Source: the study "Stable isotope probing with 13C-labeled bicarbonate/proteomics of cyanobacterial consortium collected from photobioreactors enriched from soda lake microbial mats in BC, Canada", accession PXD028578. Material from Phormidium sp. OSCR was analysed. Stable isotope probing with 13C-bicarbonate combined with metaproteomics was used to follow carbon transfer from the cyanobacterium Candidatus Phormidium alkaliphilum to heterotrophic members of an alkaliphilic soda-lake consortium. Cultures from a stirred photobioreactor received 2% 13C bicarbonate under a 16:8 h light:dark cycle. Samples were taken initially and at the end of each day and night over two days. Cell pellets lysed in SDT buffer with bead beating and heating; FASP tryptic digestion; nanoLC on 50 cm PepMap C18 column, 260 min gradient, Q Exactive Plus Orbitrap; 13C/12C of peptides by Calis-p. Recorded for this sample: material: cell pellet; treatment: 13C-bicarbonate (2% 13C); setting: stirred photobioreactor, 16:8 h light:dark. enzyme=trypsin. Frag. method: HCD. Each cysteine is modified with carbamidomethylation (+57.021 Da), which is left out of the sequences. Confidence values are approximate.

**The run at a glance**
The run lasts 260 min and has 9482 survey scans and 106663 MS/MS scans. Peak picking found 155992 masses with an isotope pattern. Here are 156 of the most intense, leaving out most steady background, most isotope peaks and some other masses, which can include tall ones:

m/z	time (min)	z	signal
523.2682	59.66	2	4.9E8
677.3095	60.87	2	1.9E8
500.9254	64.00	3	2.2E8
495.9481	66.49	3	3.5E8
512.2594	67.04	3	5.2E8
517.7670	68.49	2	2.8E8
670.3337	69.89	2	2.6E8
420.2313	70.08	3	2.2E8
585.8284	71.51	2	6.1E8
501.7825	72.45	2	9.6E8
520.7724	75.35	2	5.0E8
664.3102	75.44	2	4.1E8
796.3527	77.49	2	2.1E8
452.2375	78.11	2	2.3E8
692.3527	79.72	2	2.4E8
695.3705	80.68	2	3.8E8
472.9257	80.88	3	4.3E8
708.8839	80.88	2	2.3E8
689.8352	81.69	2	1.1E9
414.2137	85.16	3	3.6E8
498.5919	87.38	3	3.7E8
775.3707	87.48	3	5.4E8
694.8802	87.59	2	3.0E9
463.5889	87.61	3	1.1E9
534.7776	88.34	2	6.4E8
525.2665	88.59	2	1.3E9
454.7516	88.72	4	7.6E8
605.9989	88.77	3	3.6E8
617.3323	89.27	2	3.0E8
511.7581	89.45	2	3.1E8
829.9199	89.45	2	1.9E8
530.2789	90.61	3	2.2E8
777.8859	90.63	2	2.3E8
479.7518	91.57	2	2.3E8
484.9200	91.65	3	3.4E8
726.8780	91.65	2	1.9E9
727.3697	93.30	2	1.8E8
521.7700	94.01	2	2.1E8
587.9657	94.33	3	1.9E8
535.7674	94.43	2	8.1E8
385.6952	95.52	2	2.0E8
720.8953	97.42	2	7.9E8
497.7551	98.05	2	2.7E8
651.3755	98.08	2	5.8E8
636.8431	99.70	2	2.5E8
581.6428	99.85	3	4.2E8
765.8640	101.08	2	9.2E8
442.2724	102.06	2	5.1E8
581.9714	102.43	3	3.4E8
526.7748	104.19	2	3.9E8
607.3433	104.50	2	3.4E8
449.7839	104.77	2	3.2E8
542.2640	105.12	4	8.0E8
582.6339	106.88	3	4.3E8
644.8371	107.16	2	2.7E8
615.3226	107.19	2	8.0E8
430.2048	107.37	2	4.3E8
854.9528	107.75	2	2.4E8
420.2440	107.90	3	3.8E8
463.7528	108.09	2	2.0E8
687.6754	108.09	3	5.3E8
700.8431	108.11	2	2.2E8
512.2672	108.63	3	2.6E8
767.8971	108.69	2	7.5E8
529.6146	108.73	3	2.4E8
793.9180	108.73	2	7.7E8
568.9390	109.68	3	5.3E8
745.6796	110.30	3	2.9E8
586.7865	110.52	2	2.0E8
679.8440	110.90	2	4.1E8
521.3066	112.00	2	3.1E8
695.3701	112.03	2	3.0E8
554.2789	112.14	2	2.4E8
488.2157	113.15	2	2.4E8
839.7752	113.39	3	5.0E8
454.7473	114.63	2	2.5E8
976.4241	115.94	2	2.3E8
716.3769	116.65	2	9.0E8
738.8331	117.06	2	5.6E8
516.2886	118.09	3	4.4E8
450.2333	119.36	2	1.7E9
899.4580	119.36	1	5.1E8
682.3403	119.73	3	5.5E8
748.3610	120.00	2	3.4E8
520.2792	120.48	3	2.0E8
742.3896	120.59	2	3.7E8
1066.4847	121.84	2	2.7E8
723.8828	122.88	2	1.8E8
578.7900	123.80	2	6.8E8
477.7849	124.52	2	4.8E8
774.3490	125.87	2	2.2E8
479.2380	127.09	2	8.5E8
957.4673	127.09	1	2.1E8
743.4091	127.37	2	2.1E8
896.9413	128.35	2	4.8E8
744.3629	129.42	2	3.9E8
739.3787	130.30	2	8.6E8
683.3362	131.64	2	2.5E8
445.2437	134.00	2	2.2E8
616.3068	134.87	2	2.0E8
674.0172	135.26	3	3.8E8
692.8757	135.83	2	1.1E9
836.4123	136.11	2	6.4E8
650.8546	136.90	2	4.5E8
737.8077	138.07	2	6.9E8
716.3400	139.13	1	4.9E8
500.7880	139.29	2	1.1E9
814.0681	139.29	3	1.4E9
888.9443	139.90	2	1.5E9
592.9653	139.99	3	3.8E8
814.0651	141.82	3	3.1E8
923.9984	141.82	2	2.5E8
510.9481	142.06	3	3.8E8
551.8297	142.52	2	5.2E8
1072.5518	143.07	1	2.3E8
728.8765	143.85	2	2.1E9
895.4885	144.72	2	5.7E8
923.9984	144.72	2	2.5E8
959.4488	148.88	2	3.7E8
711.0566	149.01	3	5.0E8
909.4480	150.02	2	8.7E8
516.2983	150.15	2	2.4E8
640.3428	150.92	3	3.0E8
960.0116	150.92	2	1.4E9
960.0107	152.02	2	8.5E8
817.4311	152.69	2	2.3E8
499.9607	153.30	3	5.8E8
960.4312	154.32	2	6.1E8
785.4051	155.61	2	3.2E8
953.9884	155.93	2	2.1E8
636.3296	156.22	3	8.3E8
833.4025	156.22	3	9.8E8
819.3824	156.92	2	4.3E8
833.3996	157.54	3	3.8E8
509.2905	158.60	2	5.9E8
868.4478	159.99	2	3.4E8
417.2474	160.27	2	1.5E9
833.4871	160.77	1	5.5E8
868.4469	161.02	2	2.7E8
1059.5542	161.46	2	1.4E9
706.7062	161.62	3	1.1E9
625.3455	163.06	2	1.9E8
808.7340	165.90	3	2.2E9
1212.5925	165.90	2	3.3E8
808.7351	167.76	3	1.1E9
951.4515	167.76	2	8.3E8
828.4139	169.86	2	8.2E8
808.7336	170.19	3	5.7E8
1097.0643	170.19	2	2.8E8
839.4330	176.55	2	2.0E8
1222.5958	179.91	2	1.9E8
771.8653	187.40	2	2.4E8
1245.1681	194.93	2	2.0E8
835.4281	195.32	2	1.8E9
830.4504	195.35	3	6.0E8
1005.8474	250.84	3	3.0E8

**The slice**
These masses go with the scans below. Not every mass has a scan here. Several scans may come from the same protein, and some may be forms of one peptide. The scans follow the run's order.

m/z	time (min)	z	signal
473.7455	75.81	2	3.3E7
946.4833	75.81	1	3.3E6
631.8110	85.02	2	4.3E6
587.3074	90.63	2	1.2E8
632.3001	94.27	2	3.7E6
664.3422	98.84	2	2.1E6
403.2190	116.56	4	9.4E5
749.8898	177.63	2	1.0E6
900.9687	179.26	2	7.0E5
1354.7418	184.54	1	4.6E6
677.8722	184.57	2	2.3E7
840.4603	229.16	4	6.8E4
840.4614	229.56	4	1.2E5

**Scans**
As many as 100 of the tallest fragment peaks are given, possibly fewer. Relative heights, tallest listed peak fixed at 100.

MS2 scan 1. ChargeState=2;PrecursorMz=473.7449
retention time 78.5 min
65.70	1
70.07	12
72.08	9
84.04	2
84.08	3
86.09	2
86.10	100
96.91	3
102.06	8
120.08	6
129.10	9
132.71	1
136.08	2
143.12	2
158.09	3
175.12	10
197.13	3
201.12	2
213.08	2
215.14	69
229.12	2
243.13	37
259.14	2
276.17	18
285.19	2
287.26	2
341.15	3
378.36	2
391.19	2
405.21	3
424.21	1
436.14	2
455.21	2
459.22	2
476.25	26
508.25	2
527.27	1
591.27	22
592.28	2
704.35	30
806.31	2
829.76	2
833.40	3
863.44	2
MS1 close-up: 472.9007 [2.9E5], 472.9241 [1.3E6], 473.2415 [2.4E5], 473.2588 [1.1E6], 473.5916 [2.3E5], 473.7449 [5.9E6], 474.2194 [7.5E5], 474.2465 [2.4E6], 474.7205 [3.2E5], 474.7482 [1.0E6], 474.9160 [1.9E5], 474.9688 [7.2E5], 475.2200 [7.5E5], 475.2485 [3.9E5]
Top hit: LELDAETR - almost certain
Annotation: 86.10 [L/I immonium]; 215.14 [a2]; 243.13 [b2]; 704.35 [y6]; 476.25 [y4]; 591.27 [y5]; 276.17 [y2]; 175.12 [y1]; 102.06 [E immonium]; 405.21 [y3]; 833.40 [y7]; 158.09 [y1-NH3]; 84.04 [E-H2O immonium]; 229.12 [internal-LD]; 259.14 [y2-NH3]; 201.12 [internal-LD-CO]; 459.22 [y4-NH3]

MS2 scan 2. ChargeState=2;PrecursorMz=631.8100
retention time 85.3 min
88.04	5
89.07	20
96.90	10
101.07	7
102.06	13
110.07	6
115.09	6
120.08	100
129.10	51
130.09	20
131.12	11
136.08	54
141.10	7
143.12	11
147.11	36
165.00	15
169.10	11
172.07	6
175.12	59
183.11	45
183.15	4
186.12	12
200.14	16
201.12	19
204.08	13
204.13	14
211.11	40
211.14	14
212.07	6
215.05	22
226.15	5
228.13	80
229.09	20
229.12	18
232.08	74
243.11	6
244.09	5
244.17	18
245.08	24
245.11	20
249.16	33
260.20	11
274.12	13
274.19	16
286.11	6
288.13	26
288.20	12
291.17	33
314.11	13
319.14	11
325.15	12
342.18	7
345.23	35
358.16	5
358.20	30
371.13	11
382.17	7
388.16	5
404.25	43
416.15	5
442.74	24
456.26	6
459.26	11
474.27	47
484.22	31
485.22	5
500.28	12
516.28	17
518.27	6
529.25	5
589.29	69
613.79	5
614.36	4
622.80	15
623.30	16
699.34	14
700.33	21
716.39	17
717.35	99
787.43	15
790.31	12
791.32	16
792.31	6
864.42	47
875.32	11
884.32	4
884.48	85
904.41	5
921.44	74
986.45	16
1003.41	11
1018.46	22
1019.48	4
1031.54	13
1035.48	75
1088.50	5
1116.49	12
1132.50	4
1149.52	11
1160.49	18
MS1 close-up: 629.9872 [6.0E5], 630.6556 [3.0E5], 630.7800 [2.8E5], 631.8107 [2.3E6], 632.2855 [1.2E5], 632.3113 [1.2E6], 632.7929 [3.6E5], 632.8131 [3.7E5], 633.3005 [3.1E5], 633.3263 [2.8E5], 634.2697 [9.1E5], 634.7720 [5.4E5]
Top hit: LNNGFQDEGLR - almost certain
Annotation: 120.08 [F immonium]; 717.35 [y6]; 228.13 [b2]; 1035.48 [y9]; 921.44 [y8]; 589.29 [y5]; 175.12 [y1]; 864.42 [y7]; 474.27 [y4]; 211.11 [b2-NH3]; 345.23 [y3]; 245.08 [internal-DE]; 1018.46 [y9-NH3]; 700.33 [y6-NH3]; 229.09 [internal-NN]; 200.14 [a2]; 623.30 [prec-H2O²⁺ 13C]; 622.80 [prec-H2O²⁺]; 699.34 [y6-H2O]; 102.06 [E immonium]; 288.20 [y2]; 325.15 [b3-NH3]; 1149.52 [y10]; 319.14 [internal-NGF]; 342.18 [b3]; 382.17 [b4-NH3]; 101.07 [Q immonium]; 172.07 [internal-NG]; 286.11 [internal-NNG]; 456.26 [y4-H2O]; 904.41 [y8-NH3]; 1088.50 [b10]; 88.04 [D immonium]; 244.09 [internal-QD]; 1132.50 [y10-NH3]

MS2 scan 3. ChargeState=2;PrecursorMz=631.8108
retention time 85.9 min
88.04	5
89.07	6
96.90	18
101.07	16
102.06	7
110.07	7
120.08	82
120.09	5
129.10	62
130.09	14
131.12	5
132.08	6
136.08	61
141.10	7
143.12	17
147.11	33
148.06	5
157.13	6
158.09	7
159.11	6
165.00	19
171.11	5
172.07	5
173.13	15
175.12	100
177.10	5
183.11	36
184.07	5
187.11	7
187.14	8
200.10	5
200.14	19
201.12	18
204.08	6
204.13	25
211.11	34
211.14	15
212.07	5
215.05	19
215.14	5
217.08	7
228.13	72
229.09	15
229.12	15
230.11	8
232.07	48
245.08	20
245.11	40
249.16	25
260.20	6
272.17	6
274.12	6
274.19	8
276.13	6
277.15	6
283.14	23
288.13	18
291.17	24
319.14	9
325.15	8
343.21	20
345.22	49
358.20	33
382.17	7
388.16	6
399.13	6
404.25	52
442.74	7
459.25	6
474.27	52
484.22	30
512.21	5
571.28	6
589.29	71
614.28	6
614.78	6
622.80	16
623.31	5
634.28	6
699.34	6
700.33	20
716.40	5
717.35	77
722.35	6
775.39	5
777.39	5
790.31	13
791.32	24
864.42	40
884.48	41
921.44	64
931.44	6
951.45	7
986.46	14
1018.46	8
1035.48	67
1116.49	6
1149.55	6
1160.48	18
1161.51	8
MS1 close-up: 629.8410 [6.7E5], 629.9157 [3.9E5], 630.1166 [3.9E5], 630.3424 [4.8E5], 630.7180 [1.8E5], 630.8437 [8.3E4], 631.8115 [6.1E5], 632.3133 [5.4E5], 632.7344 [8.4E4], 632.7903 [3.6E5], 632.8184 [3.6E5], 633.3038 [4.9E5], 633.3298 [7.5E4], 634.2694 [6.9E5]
Same precursor as scan 2. Recurring here: that scan's y1, y3, y4, y5, y6, y7, y8 and y9.
Top hit: LNNGFQDEGLR - almost certain
Annotation: 175.12 [y1]; 120.08 [F immonium]; 717.35 [y6]; 228.13 [b2]; 589.29 [y5]; 1035.48 [y9]; 921.44 [y8]; 474.27 [y4]; 345.22 [y3]; 864.42 [y7]; 211.11 [b2-NH3]; 700.33 [y6-NH3]; 245.08 [internal-DE]; 200.14 [a2]; 143.12 [internal-GL-CO]; 622.80 [prec-H2O²⁺]; 101.07 [Q immonium]; 229.09 [internal-NN]; 319.14 [internal-NGF]; 1018.46 [y9-NH3]; 325.15 [b3-NH3]; 102.06 [E immonium]; 382.17 [b4-NH3]; 158.09 [y1-NH3]; 217.08 [internal-DE-CO]; 276.13 [internal-FQ]; 699.34 [y6-H2O]; 571.28 [y5-H2O]; 172.07 [internal-NG]; 171.11 [internal-GL]; 88.04 [D immonium]

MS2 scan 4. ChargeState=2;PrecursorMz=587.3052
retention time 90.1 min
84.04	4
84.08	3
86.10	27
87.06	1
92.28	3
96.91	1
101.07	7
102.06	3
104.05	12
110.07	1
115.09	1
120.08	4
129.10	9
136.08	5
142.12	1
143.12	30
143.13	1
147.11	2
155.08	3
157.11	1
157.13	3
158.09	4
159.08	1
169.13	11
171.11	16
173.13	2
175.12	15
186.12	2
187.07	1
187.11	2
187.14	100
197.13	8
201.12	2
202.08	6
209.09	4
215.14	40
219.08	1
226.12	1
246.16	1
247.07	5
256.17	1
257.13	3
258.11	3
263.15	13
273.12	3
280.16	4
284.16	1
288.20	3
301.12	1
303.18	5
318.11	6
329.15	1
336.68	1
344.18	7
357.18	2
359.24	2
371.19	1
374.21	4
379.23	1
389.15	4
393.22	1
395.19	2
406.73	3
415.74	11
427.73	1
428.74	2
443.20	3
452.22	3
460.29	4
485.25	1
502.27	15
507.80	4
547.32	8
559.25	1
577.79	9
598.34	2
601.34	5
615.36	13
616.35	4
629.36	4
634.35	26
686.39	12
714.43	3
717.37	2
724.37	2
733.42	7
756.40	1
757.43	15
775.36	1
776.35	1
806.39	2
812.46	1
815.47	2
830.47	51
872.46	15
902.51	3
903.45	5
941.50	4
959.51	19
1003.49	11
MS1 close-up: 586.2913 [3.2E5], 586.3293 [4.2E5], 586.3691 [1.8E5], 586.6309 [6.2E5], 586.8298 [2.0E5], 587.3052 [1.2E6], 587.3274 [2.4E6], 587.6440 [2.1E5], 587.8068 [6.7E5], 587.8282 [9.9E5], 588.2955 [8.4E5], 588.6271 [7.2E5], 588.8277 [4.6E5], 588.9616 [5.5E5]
Top hit: AVMDAAIQAGAR - almost certain
Annotation: 143.12 [a2]; 86.10 [L/I immonium]; 171.11 [b2]; 872.46 [y9]; 502.27 [y5]; 175.12 [y1]; 757.43 [y8]; 615.36 [y6]; 686.39 [y7]; 104.05 [M immonium]; 1003.49 [y10]; 101.07 [Q immonium]; 318.11 [internal-MDA]; 303.18 [y3]; 389.15 [internal-MDAA]; 374.21 [y4]; 84.04 [Q-NH3 immonium]; 158.09 [y1-NH3]; 258.11 [internal-DAA]; 246.16 [y2]; 427.73 [y9-H2O²⁺]; 256.17 [internal-AAI]; 559.25 [b6]; 485.25 [y5-NH3]; 157.11 [y1-H2O]; 371.19 [internal-DAAI]

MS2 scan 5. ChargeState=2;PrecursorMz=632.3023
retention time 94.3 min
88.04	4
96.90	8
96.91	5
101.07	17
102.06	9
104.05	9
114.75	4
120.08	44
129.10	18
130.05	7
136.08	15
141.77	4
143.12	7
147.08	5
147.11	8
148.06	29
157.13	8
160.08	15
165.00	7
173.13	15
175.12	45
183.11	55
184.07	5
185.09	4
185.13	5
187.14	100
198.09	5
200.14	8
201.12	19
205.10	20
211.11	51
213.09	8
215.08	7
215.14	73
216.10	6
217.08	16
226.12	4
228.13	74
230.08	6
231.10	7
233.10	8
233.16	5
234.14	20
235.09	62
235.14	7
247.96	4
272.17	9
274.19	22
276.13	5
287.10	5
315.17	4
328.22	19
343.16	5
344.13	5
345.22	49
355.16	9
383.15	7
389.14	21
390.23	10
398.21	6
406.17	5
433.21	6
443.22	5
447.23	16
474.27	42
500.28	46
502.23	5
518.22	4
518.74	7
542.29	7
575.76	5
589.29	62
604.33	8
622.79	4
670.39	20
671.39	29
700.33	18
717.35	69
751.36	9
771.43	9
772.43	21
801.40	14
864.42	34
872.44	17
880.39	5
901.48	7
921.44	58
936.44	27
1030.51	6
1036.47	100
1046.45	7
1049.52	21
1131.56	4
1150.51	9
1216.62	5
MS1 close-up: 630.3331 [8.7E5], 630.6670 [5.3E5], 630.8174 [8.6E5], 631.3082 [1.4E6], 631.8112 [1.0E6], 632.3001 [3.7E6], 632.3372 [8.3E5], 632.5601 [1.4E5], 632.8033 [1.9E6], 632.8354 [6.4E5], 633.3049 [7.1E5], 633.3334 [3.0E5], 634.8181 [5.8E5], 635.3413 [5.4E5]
Relative to scan 3, the neutral mass is about 0.98 Da heavier. The peaks in common include scan 3's b2, y1, y3, y4, y5, y6, y7 and y8. Shifted by that mass: scan 3's y9 to 1036.47.
Top hit: LNN[Deamidated]GFQDEGLR - almost certain
Annotation: 1036.47 [y9]; 228.13 [b2]; 717.35 [y6]; 589.29 [y5]; 921.44 [y8]; 211.11 [b2-NH3]; 345.22 [y3]; 175.12 [y1]; 120.08 [F immonium]; 474.27 [y4]; 864.42 [y7]; 700.33 [y6-NH3]; 101.07 [Q immonium]; 1150.51 [y10]; 102.06 [E immonium]; 200.14 [a2]; 518.74 [y9²⁺]; 383.15 [b4-NH3]; 287.10 [internal-NN[Deamidated]G]; 575.76 [y10²⁺]; 343.16 [b3]; 315.17 [a3]; 88.04 [D immonium]

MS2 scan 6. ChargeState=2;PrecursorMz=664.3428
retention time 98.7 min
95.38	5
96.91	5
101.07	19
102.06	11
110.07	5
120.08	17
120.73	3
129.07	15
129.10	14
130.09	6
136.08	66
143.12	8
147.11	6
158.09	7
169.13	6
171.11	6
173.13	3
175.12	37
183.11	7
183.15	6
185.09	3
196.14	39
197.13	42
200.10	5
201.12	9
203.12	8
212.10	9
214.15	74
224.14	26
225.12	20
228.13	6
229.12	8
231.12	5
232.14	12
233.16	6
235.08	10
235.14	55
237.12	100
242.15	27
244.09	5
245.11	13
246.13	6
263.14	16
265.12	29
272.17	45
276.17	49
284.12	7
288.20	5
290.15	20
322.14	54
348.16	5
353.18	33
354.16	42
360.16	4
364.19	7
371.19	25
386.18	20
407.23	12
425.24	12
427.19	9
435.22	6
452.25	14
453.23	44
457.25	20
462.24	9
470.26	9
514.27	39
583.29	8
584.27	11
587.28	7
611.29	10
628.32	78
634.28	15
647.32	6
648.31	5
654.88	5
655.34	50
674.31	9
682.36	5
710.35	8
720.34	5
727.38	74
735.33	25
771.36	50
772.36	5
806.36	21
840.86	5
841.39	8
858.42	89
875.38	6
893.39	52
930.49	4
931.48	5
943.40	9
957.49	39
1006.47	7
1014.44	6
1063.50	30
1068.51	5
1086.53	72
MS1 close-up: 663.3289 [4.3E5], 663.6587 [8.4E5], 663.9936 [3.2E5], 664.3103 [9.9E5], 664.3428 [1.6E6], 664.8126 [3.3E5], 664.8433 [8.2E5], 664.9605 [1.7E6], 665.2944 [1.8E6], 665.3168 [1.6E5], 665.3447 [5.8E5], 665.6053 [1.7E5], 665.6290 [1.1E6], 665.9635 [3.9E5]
Top hit: QIEVMVNGPGAGR - almost certain
Annotation: 858.42 [y9]; 628.32 [y7]; 727.38 [y8]; 214.15 [a2]; 1086.53 [y11]; 655.34 [prec-H2O²⁺]; 453.23 [b4-NH3]; 354.16 [b3-NH3]; 514.27 [y6]; 957.49 [y10]; 175.12 [y1]; 353.18 [b3-H2O]; 242.15 [b2]; 224.14 [b2-H2O]; 371.19 [b3]; 225.12 [b2-NH3]; 457.25 [y5]; 101.07 [a1]; 129.07 [internal-GA]; 452.25 [b4-H2O]; 232.14 [y2]; 102.06 [E immonium]; 584.27 [b5-NH3]; 611.29 [y7-NH3]; 201.12 [internal-EV-CO]; 470.26 [b4]; 212.10 [internal-GPG]; 710.35 [y8-NH3]; 841.39 [y9-NH3]; 583.29 [b5-H2O]; 203.12 [internal-VM-CO]; 229.12 [internal-EV]; 158.09 [y1-NH3]; 231.12 [internal-VM]; 682.36 [b6-H2O]; 360.16 [internal-EVM]
Likely interfering peptide: TYGLSATGDADTR, charge 2, m/z 664.31; its peaks: 265.12 [b2]; 276.17 [y2]; 322.14 [b3]; 435.22 [b4]; 634.28 [y6]; 735.33 [y7]; 806.36 [y8]; 893.39 [y9]; 1006.47 [y10]; 1063.50 [y11]

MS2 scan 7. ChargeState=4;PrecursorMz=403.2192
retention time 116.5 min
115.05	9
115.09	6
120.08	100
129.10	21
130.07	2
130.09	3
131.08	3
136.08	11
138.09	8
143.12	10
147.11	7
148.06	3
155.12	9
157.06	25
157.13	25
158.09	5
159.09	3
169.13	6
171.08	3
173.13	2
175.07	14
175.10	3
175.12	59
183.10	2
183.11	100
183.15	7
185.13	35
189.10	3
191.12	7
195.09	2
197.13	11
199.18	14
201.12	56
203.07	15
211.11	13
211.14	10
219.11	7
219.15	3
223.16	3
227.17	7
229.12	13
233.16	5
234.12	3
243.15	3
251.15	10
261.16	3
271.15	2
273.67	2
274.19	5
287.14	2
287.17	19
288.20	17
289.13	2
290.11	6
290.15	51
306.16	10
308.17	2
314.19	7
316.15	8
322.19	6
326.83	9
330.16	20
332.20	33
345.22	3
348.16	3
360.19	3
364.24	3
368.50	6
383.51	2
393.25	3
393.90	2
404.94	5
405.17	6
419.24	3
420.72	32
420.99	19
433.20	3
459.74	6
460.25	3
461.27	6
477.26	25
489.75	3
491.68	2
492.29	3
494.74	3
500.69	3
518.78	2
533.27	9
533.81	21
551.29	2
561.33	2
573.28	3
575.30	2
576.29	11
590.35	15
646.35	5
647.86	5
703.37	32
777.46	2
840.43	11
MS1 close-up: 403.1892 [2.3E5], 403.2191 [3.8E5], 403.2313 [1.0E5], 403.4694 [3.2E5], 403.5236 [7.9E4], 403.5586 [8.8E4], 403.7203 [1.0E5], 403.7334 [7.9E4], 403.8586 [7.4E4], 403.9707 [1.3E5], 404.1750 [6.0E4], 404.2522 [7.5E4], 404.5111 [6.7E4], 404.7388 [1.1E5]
Top hit: EVSDLLLHGIKDDR - almost certain
Annotation: 175.12 [y1]; 201.12 [a2]; 290.15 [y2]; 703.37 [y6]; 420.72 [y7²⁺]; 477.26 [y8²⁺]; 533.81 [y9²⁺]; 590.35 [y10²⁺]; 229.12 [b2]; 211.11 [b2-H2O]; 840.43 [y7]; 533.27 [y4]; 316.15 [b3]; 405.17 [y3]; 646.35 [y5]; 158.09 [y1-NH3]; 647.86 [y11²⁺]; 364.24 [internal-LLH]; 393.90 [y10³⁺]; 308.17 [internal-LHG]

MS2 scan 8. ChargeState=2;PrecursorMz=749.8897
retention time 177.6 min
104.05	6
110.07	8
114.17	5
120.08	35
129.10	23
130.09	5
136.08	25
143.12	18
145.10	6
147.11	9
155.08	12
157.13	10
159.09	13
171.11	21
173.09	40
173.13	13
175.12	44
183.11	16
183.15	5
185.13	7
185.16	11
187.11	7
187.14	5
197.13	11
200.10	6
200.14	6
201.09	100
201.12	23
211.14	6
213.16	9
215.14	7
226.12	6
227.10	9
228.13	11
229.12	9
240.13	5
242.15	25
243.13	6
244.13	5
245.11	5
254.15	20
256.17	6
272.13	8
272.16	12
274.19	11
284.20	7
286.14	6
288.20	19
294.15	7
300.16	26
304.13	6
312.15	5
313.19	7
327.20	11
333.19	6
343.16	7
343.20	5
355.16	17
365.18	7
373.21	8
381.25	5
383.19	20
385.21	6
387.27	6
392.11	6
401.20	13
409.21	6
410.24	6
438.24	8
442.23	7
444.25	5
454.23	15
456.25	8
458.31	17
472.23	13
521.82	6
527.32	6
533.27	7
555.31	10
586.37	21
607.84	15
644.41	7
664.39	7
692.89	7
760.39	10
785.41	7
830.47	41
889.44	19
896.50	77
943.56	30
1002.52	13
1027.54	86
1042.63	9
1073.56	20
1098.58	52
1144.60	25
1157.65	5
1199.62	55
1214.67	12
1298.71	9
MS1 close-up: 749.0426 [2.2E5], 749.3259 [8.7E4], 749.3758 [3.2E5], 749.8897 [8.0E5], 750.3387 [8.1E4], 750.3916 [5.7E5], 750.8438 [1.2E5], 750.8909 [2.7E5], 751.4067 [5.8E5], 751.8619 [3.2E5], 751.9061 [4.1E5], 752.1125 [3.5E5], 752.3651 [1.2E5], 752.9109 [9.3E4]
Top hit: AEVTAMFYQALVR - almost certain
Annotation: 201.09 [b2]; 1027.54 [y8]; 896.50 [y7]; 1199.62 [y10]; 1098.58 [y9]; 175.12 [y1]; 173.09 [a2]; 120.08 [F immonium]; 300.16 [b3]; 136.08 [Y immonium]; 201.12 [internal-VT]; 586.37 [y5]; 383.19 [b4-H2O]; 458.31 [y4]; 183.11 [internal-VT-H2O]; 454.23 [b5-H2O]; 401.20 [b4]; 173.13 [internal-VT-CO]; 272.16 [a3]; 274.19 [y2]; 185.16 [internal-LV-CO]; 157.13 [internal-AL-CO]; 229.12 [internal-EV]; 213.16 [internal-LV]; 373.21 [a4]; 313.19 [internal-QAL]; 284.20 [internal-ALV]; 185.13 [internal-AL]; 104.05 [M immonium]; 387.27 [y3]; 304.13 [internal-TAM]; 200.10 [internal-QA]

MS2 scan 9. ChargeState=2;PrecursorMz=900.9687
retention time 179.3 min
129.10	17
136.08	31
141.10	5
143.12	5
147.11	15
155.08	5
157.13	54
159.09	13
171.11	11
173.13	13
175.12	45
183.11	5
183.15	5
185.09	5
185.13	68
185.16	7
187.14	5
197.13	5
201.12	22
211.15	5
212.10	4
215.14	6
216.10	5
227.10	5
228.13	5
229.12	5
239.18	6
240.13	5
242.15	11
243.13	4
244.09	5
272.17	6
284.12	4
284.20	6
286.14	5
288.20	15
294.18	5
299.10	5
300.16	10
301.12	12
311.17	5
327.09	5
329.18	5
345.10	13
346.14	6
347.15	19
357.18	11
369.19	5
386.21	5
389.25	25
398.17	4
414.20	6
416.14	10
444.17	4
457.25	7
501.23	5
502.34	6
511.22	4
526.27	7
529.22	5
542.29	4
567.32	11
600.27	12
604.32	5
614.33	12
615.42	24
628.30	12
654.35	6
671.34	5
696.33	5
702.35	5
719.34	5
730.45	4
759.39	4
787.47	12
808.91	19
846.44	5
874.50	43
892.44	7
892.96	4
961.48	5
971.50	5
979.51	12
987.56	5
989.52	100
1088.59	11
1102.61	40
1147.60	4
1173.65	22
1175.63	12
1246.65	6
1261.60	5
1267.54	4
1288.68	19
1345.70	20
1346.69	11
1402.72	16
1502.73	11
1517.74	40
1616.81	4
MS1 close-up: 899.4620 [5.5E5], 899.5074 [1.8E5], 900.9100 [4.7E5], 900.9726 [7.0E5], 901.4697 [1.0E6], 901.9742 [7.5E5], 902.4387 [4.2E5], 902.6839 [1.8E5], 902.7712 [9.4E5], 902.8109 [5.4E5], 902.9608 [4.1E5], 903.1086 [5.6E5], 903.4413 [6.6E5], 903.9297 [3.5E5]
Top hit: ALIDGGDAVDSGDLLTIR - almost certain
Annotation: 989.52 [y9]; 185.13 [b2]; 157.13 [a2]; 175.12 [y1]; 874.50 [y8]; 389.25 [y3]; 615.42 [y5]; 808.91 [y16²⁺]; 288.20 [y2]; 345.10 [internal-DGGD]; 301.12 [internal-GGDA]; 787.47 [y7]; 1088.59 [y10]; 502.34 [y4]; 286.14 [internal-IDG]; 244.09 [internal-GDA]; 730.45 [y6]; 1616.81 [y16]

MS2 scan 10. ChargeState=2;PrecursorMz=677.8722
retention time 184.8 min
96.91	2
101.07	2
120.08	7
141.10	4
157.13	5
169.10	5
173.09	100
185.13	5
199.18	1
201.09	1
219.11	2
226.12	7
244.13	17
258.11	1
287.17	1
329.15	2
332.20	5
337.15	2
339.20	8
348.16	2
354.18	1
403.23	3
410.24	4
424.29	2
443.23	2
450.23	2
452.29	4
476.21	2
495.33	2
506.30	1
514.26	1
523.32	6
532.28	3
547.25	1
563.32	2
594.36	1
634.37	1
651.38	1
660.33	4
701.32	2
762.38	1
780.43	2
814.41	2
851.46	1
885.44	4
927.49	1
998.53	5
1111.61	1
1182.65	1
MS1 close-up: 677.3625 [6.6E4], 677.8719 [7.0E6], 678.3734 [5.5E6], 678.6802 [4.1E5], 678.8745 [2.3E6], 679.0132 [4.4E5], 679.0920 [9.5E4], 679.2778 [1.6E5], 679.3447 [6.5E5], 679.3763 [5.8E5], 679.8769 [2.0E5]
Top hit: ALFAEQPQLIAPG - almost certain
Annotation: 173.09 [y2]; 244.13 [y3]; 339.20 [y4-H2O]; 120.08 [F immonium]; 226.12 [y3-H2O]; 523.32 [internal-PQLIA]; 185.13 [b2]; 998.53 [b9]; 157.13 [a2]; 332.20 [b3]; 169.10 [internal-AP]; 452.29 [internal-PQLI]; 660.33 [b6]; 885.44 [b8]; 141.10 [internal-AP-CO]; 532.28 [b5]; 403.23 [b4]; 329.15 [internal-AEQ]; 476.21 [internal-FAEQ]; 219.11 [internal-FA]; 101.07 [Q immonium]; 348.16 [internal-FAE]; 514.26 [b5-H2O]; 354.18 [internal-QPQ]; 258.11 [internal-EQ]; 1111.61 [b10]; 201.09 [internal-AE]; 1182.65 [b11]

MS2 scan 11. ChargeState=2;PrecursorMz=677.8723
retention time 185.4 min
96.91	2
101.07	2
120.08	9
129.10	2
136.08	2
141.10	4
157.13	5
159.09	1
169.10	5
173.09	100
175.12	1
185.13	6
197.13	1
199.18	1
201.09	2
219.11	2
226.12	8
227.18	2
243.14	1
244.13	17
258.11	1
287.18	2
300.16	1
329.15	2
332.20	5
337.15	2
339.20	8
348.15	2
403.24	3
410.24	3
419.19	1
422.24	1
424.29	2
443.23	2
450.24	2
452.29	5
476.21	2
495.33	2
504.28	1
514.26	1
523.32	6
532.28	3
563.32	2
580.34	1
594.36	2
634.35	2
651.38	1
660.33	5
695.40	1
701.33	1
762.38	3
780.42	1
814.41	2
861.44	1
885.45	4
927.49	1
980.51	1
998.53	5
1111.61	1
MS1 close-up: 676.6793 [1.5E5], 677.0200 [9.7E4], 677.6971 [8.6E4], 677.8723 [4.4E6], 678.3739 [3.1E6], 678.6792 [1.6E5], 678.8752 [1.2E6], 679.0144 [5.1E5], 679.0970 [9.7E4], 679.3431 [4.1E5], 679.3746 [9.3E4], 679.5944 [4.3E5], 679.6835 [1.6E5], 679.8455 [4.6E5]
The same precursor as scan 10. Recurring here: scan 10's b4, b5, b6, b8, b9, b10, y2 and y3.
Top hit: ALFAEQPQLIAPG - almost certain
Annotation: 173.09 [y2]; 244.13 [y3]; 120.08 [F immonium]; 339.20 [y4-H2O]; 226.12 [y3-H2O]; 185.13 [b2]; 523.32 [internal-PQLIA]; 157.13 [a2]; 998.53 [b9]; 660.33 [b6]; 332.20 [b3]; 169.10 [internal-AP]; 452.29 [internal-PQLI]; 885.45 [b8]; 141.10 [internal-AP-CO]; 403.24 [b4]; 532.28 [b5]; 476.21 [internal-FAEQ]; 101.07 [Q immonium]; 227.18 [internal-LI]; 329.15 [internal-AEQ]; 219.11 [internal-FA]; 348.15 [internal-FAE]; 201.09 [internal-AE]; 199.18 [internal-LI-CO]; 1111.61 [b10]; 514.26 [b5-H2O]; 504.28 [a5]; 258.11 [internal-EQ]; 980.51 [b9-H2O]; 695.40 [y7]

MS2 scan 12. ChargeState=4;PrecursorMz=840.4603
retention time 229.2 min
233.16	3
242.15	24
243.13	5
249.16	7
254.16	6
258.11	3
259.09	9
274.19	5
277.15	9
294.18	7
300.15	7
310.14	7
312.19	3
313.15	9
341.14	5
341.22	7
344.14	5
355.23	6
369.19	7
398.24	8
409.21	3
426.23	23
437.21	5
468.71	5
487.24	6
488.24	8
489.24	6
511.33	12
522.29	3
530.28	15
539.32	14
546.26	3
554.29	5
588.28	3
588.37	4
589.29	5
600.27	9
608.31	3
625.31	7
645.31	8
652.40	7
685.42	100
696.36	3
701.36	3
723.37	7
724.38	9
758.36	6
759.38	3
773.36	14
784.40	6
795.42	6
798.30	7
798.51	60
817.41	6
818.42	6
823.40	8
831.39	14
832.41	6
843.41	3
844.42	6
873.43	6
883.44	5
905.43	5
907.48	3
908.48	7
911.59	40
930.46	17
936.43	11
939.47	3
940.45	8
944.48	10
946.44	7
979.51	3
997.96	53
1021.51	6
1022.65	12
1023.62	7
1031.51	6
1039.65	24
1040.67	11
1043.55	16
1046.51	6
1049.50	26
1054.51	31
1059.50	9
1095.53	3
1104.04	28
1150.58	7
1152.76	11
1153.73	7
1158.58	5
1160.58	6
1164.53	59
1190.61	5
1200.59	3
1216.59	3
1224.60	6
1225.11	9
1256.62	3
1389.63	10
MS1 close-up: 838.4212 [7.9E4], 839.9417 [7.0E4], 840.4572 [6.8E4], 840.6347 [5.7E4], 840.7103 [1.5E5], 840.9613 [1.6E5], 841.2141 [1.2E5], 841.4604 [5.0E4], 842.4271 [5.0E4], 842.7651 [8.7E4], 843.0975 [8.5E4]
Top hit: RPDFEQYIDPQKQYADIVIQILPTNLIK - almost certain
Annotation: 685.42 [y6]; 798.51 [y7]; 1164.53 [b9]; 997.96 [b16²⁺]; 911.59 [y8]; 1054.51 [b17²⁺]; 1104.04 [b18²⁺]; 1049.50 [b8]; 1039.65 [y9]; 242.15 [internal-IQ]; 426.23 [internal-LPTN]; 773.36 [b6]; 539.32 [internal-PTNLI]; 511.33 [y9-H2O²⁺]; 936.43 [b7]; 1389.63 [b11]; 313.15 [internal-PTN]; 277.15 [internal-YI]; 823.40 [b13²⁺]; 940.45 [b15²⁺]; 645.31 [b5]; 369.19 [b3]; 294.18 [internal-LPT-H2O]; 249.16 [internal-YI-CO]; 341.22 [internal-VIQ]; 300.15 [internal-ADI]; 1224.60 [b20²⁺]; 254.16 [b2]; 1160.58 [b19²⁺]; 1021.51 [a8]; 355.23 [internal-IQI]; 468.71 [b7²⁺]; 341.14 [internal-DPQ]; 588.37 [y5]; 1095.53 [b18-NH3²⁺]; 258.11 [internal-EQ]; 312.19 [internal-LPT]; 759.38 [b12²⁺]

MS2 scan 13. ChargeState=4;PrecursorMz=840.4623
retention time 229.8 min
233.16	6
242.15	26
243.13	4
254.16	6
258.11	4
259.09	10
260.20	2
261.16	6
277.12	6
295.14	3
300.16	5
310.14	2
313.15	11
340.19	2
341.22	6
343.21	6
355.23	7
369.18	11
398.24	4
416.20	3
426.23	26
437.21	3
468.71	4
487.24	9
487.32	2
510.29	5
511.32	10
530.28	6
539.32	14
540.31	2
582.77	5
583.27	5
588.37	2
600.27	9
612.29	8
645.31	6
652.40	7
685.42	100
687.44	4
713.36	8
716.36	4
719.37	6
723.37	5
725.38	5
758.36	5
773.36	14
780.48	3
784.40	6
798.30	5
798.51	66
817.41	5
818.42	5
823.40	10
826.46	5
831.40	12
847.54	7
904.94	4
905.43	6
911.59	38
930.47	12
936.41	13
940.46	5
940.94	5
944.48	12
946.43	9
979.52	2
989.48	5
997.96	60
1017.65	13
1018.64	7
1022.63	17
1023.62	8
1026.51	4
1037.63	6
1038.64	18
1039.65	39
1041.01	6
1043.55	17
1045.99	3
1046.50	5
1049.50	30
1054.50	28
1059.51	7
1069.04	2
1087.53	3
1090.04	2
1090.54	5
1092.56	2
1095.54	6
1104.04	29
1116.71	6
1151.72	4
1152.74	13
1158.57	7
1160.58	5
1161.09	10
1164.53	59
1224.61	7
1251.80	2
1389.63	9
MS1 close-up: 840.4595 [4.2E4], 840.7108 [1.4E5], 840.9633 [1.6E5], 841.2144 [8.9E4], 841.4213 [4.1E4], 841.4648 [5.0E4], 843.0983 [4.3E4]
The same precursor as scan 12. The peaks in common include that scan's b18²⁺, b19²⁺, b20²⁺, y5, y6, y7, y8 and y9.
Top hit: RPDFEQYIDPQKQYADIVIQILPTNLIK - highly likely
Annotation: 685.42 [y6]; 798.51 [y7]; 997.96 [b16²⁺]; 1164.53 [b9]; 1039.65 [y9]; 911.59 [y8]; 1049.50 [b8]; 1104.04 [b18²⁺]; 1054.50 [b17²⁺]; 242.15 [internal-IQ]; 426.23 [internal-LPTN]; 773.36 [b6]; 539.32 [internal-PTNLI]; 1152.74 [y10]; 936.41 [b7]; 313.15 [internal-PTN]; 369.18 [b3]; 511.32 [y9-H2O²⁺]; 823.40 [b13²⁺]; 1161.09 [b19²⁺ 13C]; 1389.63 [b11]; 1224.61 [b20²⁺]; 355.23 [internal-IQI]; 341.22 [internal-VIQ]; 343.21 [y6²⁺]; 277.12 [internal-FE]; 254.16 [b2]; 1160.58 [b19²⁺]; 300.16 [internal-ADI]; 583.27 [b9²⁺ 13C]; 1046.50 [b17-NH3²⁺ 13C]; 582.77 [b9²⁺]; 468.71 [b7²⁺]; 258.11 [internal-EQ]; 904.94 [b14²⁺]; 1045.99 [b17-NH3²⁺]; 295.14 [internal-PTN-H2O]; 1251.80 [y11]; 588.37 [y5]; 487.32 [y4]; 260.20 [y2]

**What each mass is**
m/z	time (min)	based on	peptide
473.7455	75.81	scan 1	LELDAETR
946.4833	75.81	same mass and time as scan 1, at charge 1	LELDAETR
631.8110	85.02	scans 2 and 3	LNNGFQDEGLR
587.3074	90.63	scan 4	AVMDAAIQAGAR
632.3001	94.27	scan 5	LNN[Deamidated]GFQDEGLR
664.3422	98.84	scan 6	QIEVMVNGPGAGR
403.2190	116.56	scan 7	EVSDLLLHGIKDDR
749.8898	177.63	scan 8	AEVTAMFYQALVR
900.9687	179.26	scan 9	ALIDGGDAVDSGDLLTIR
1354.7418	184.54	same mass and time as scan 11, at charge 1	ALFAEQPQLIAPG
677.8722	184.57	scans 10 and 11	ALFAEQPQLIAPG
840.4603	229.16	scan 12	RPDFEQYIDPQKQYADIVIQILPTNLIK
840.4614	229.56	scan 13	RPDFEQYIDPQKQYADIVIQILPTNLIK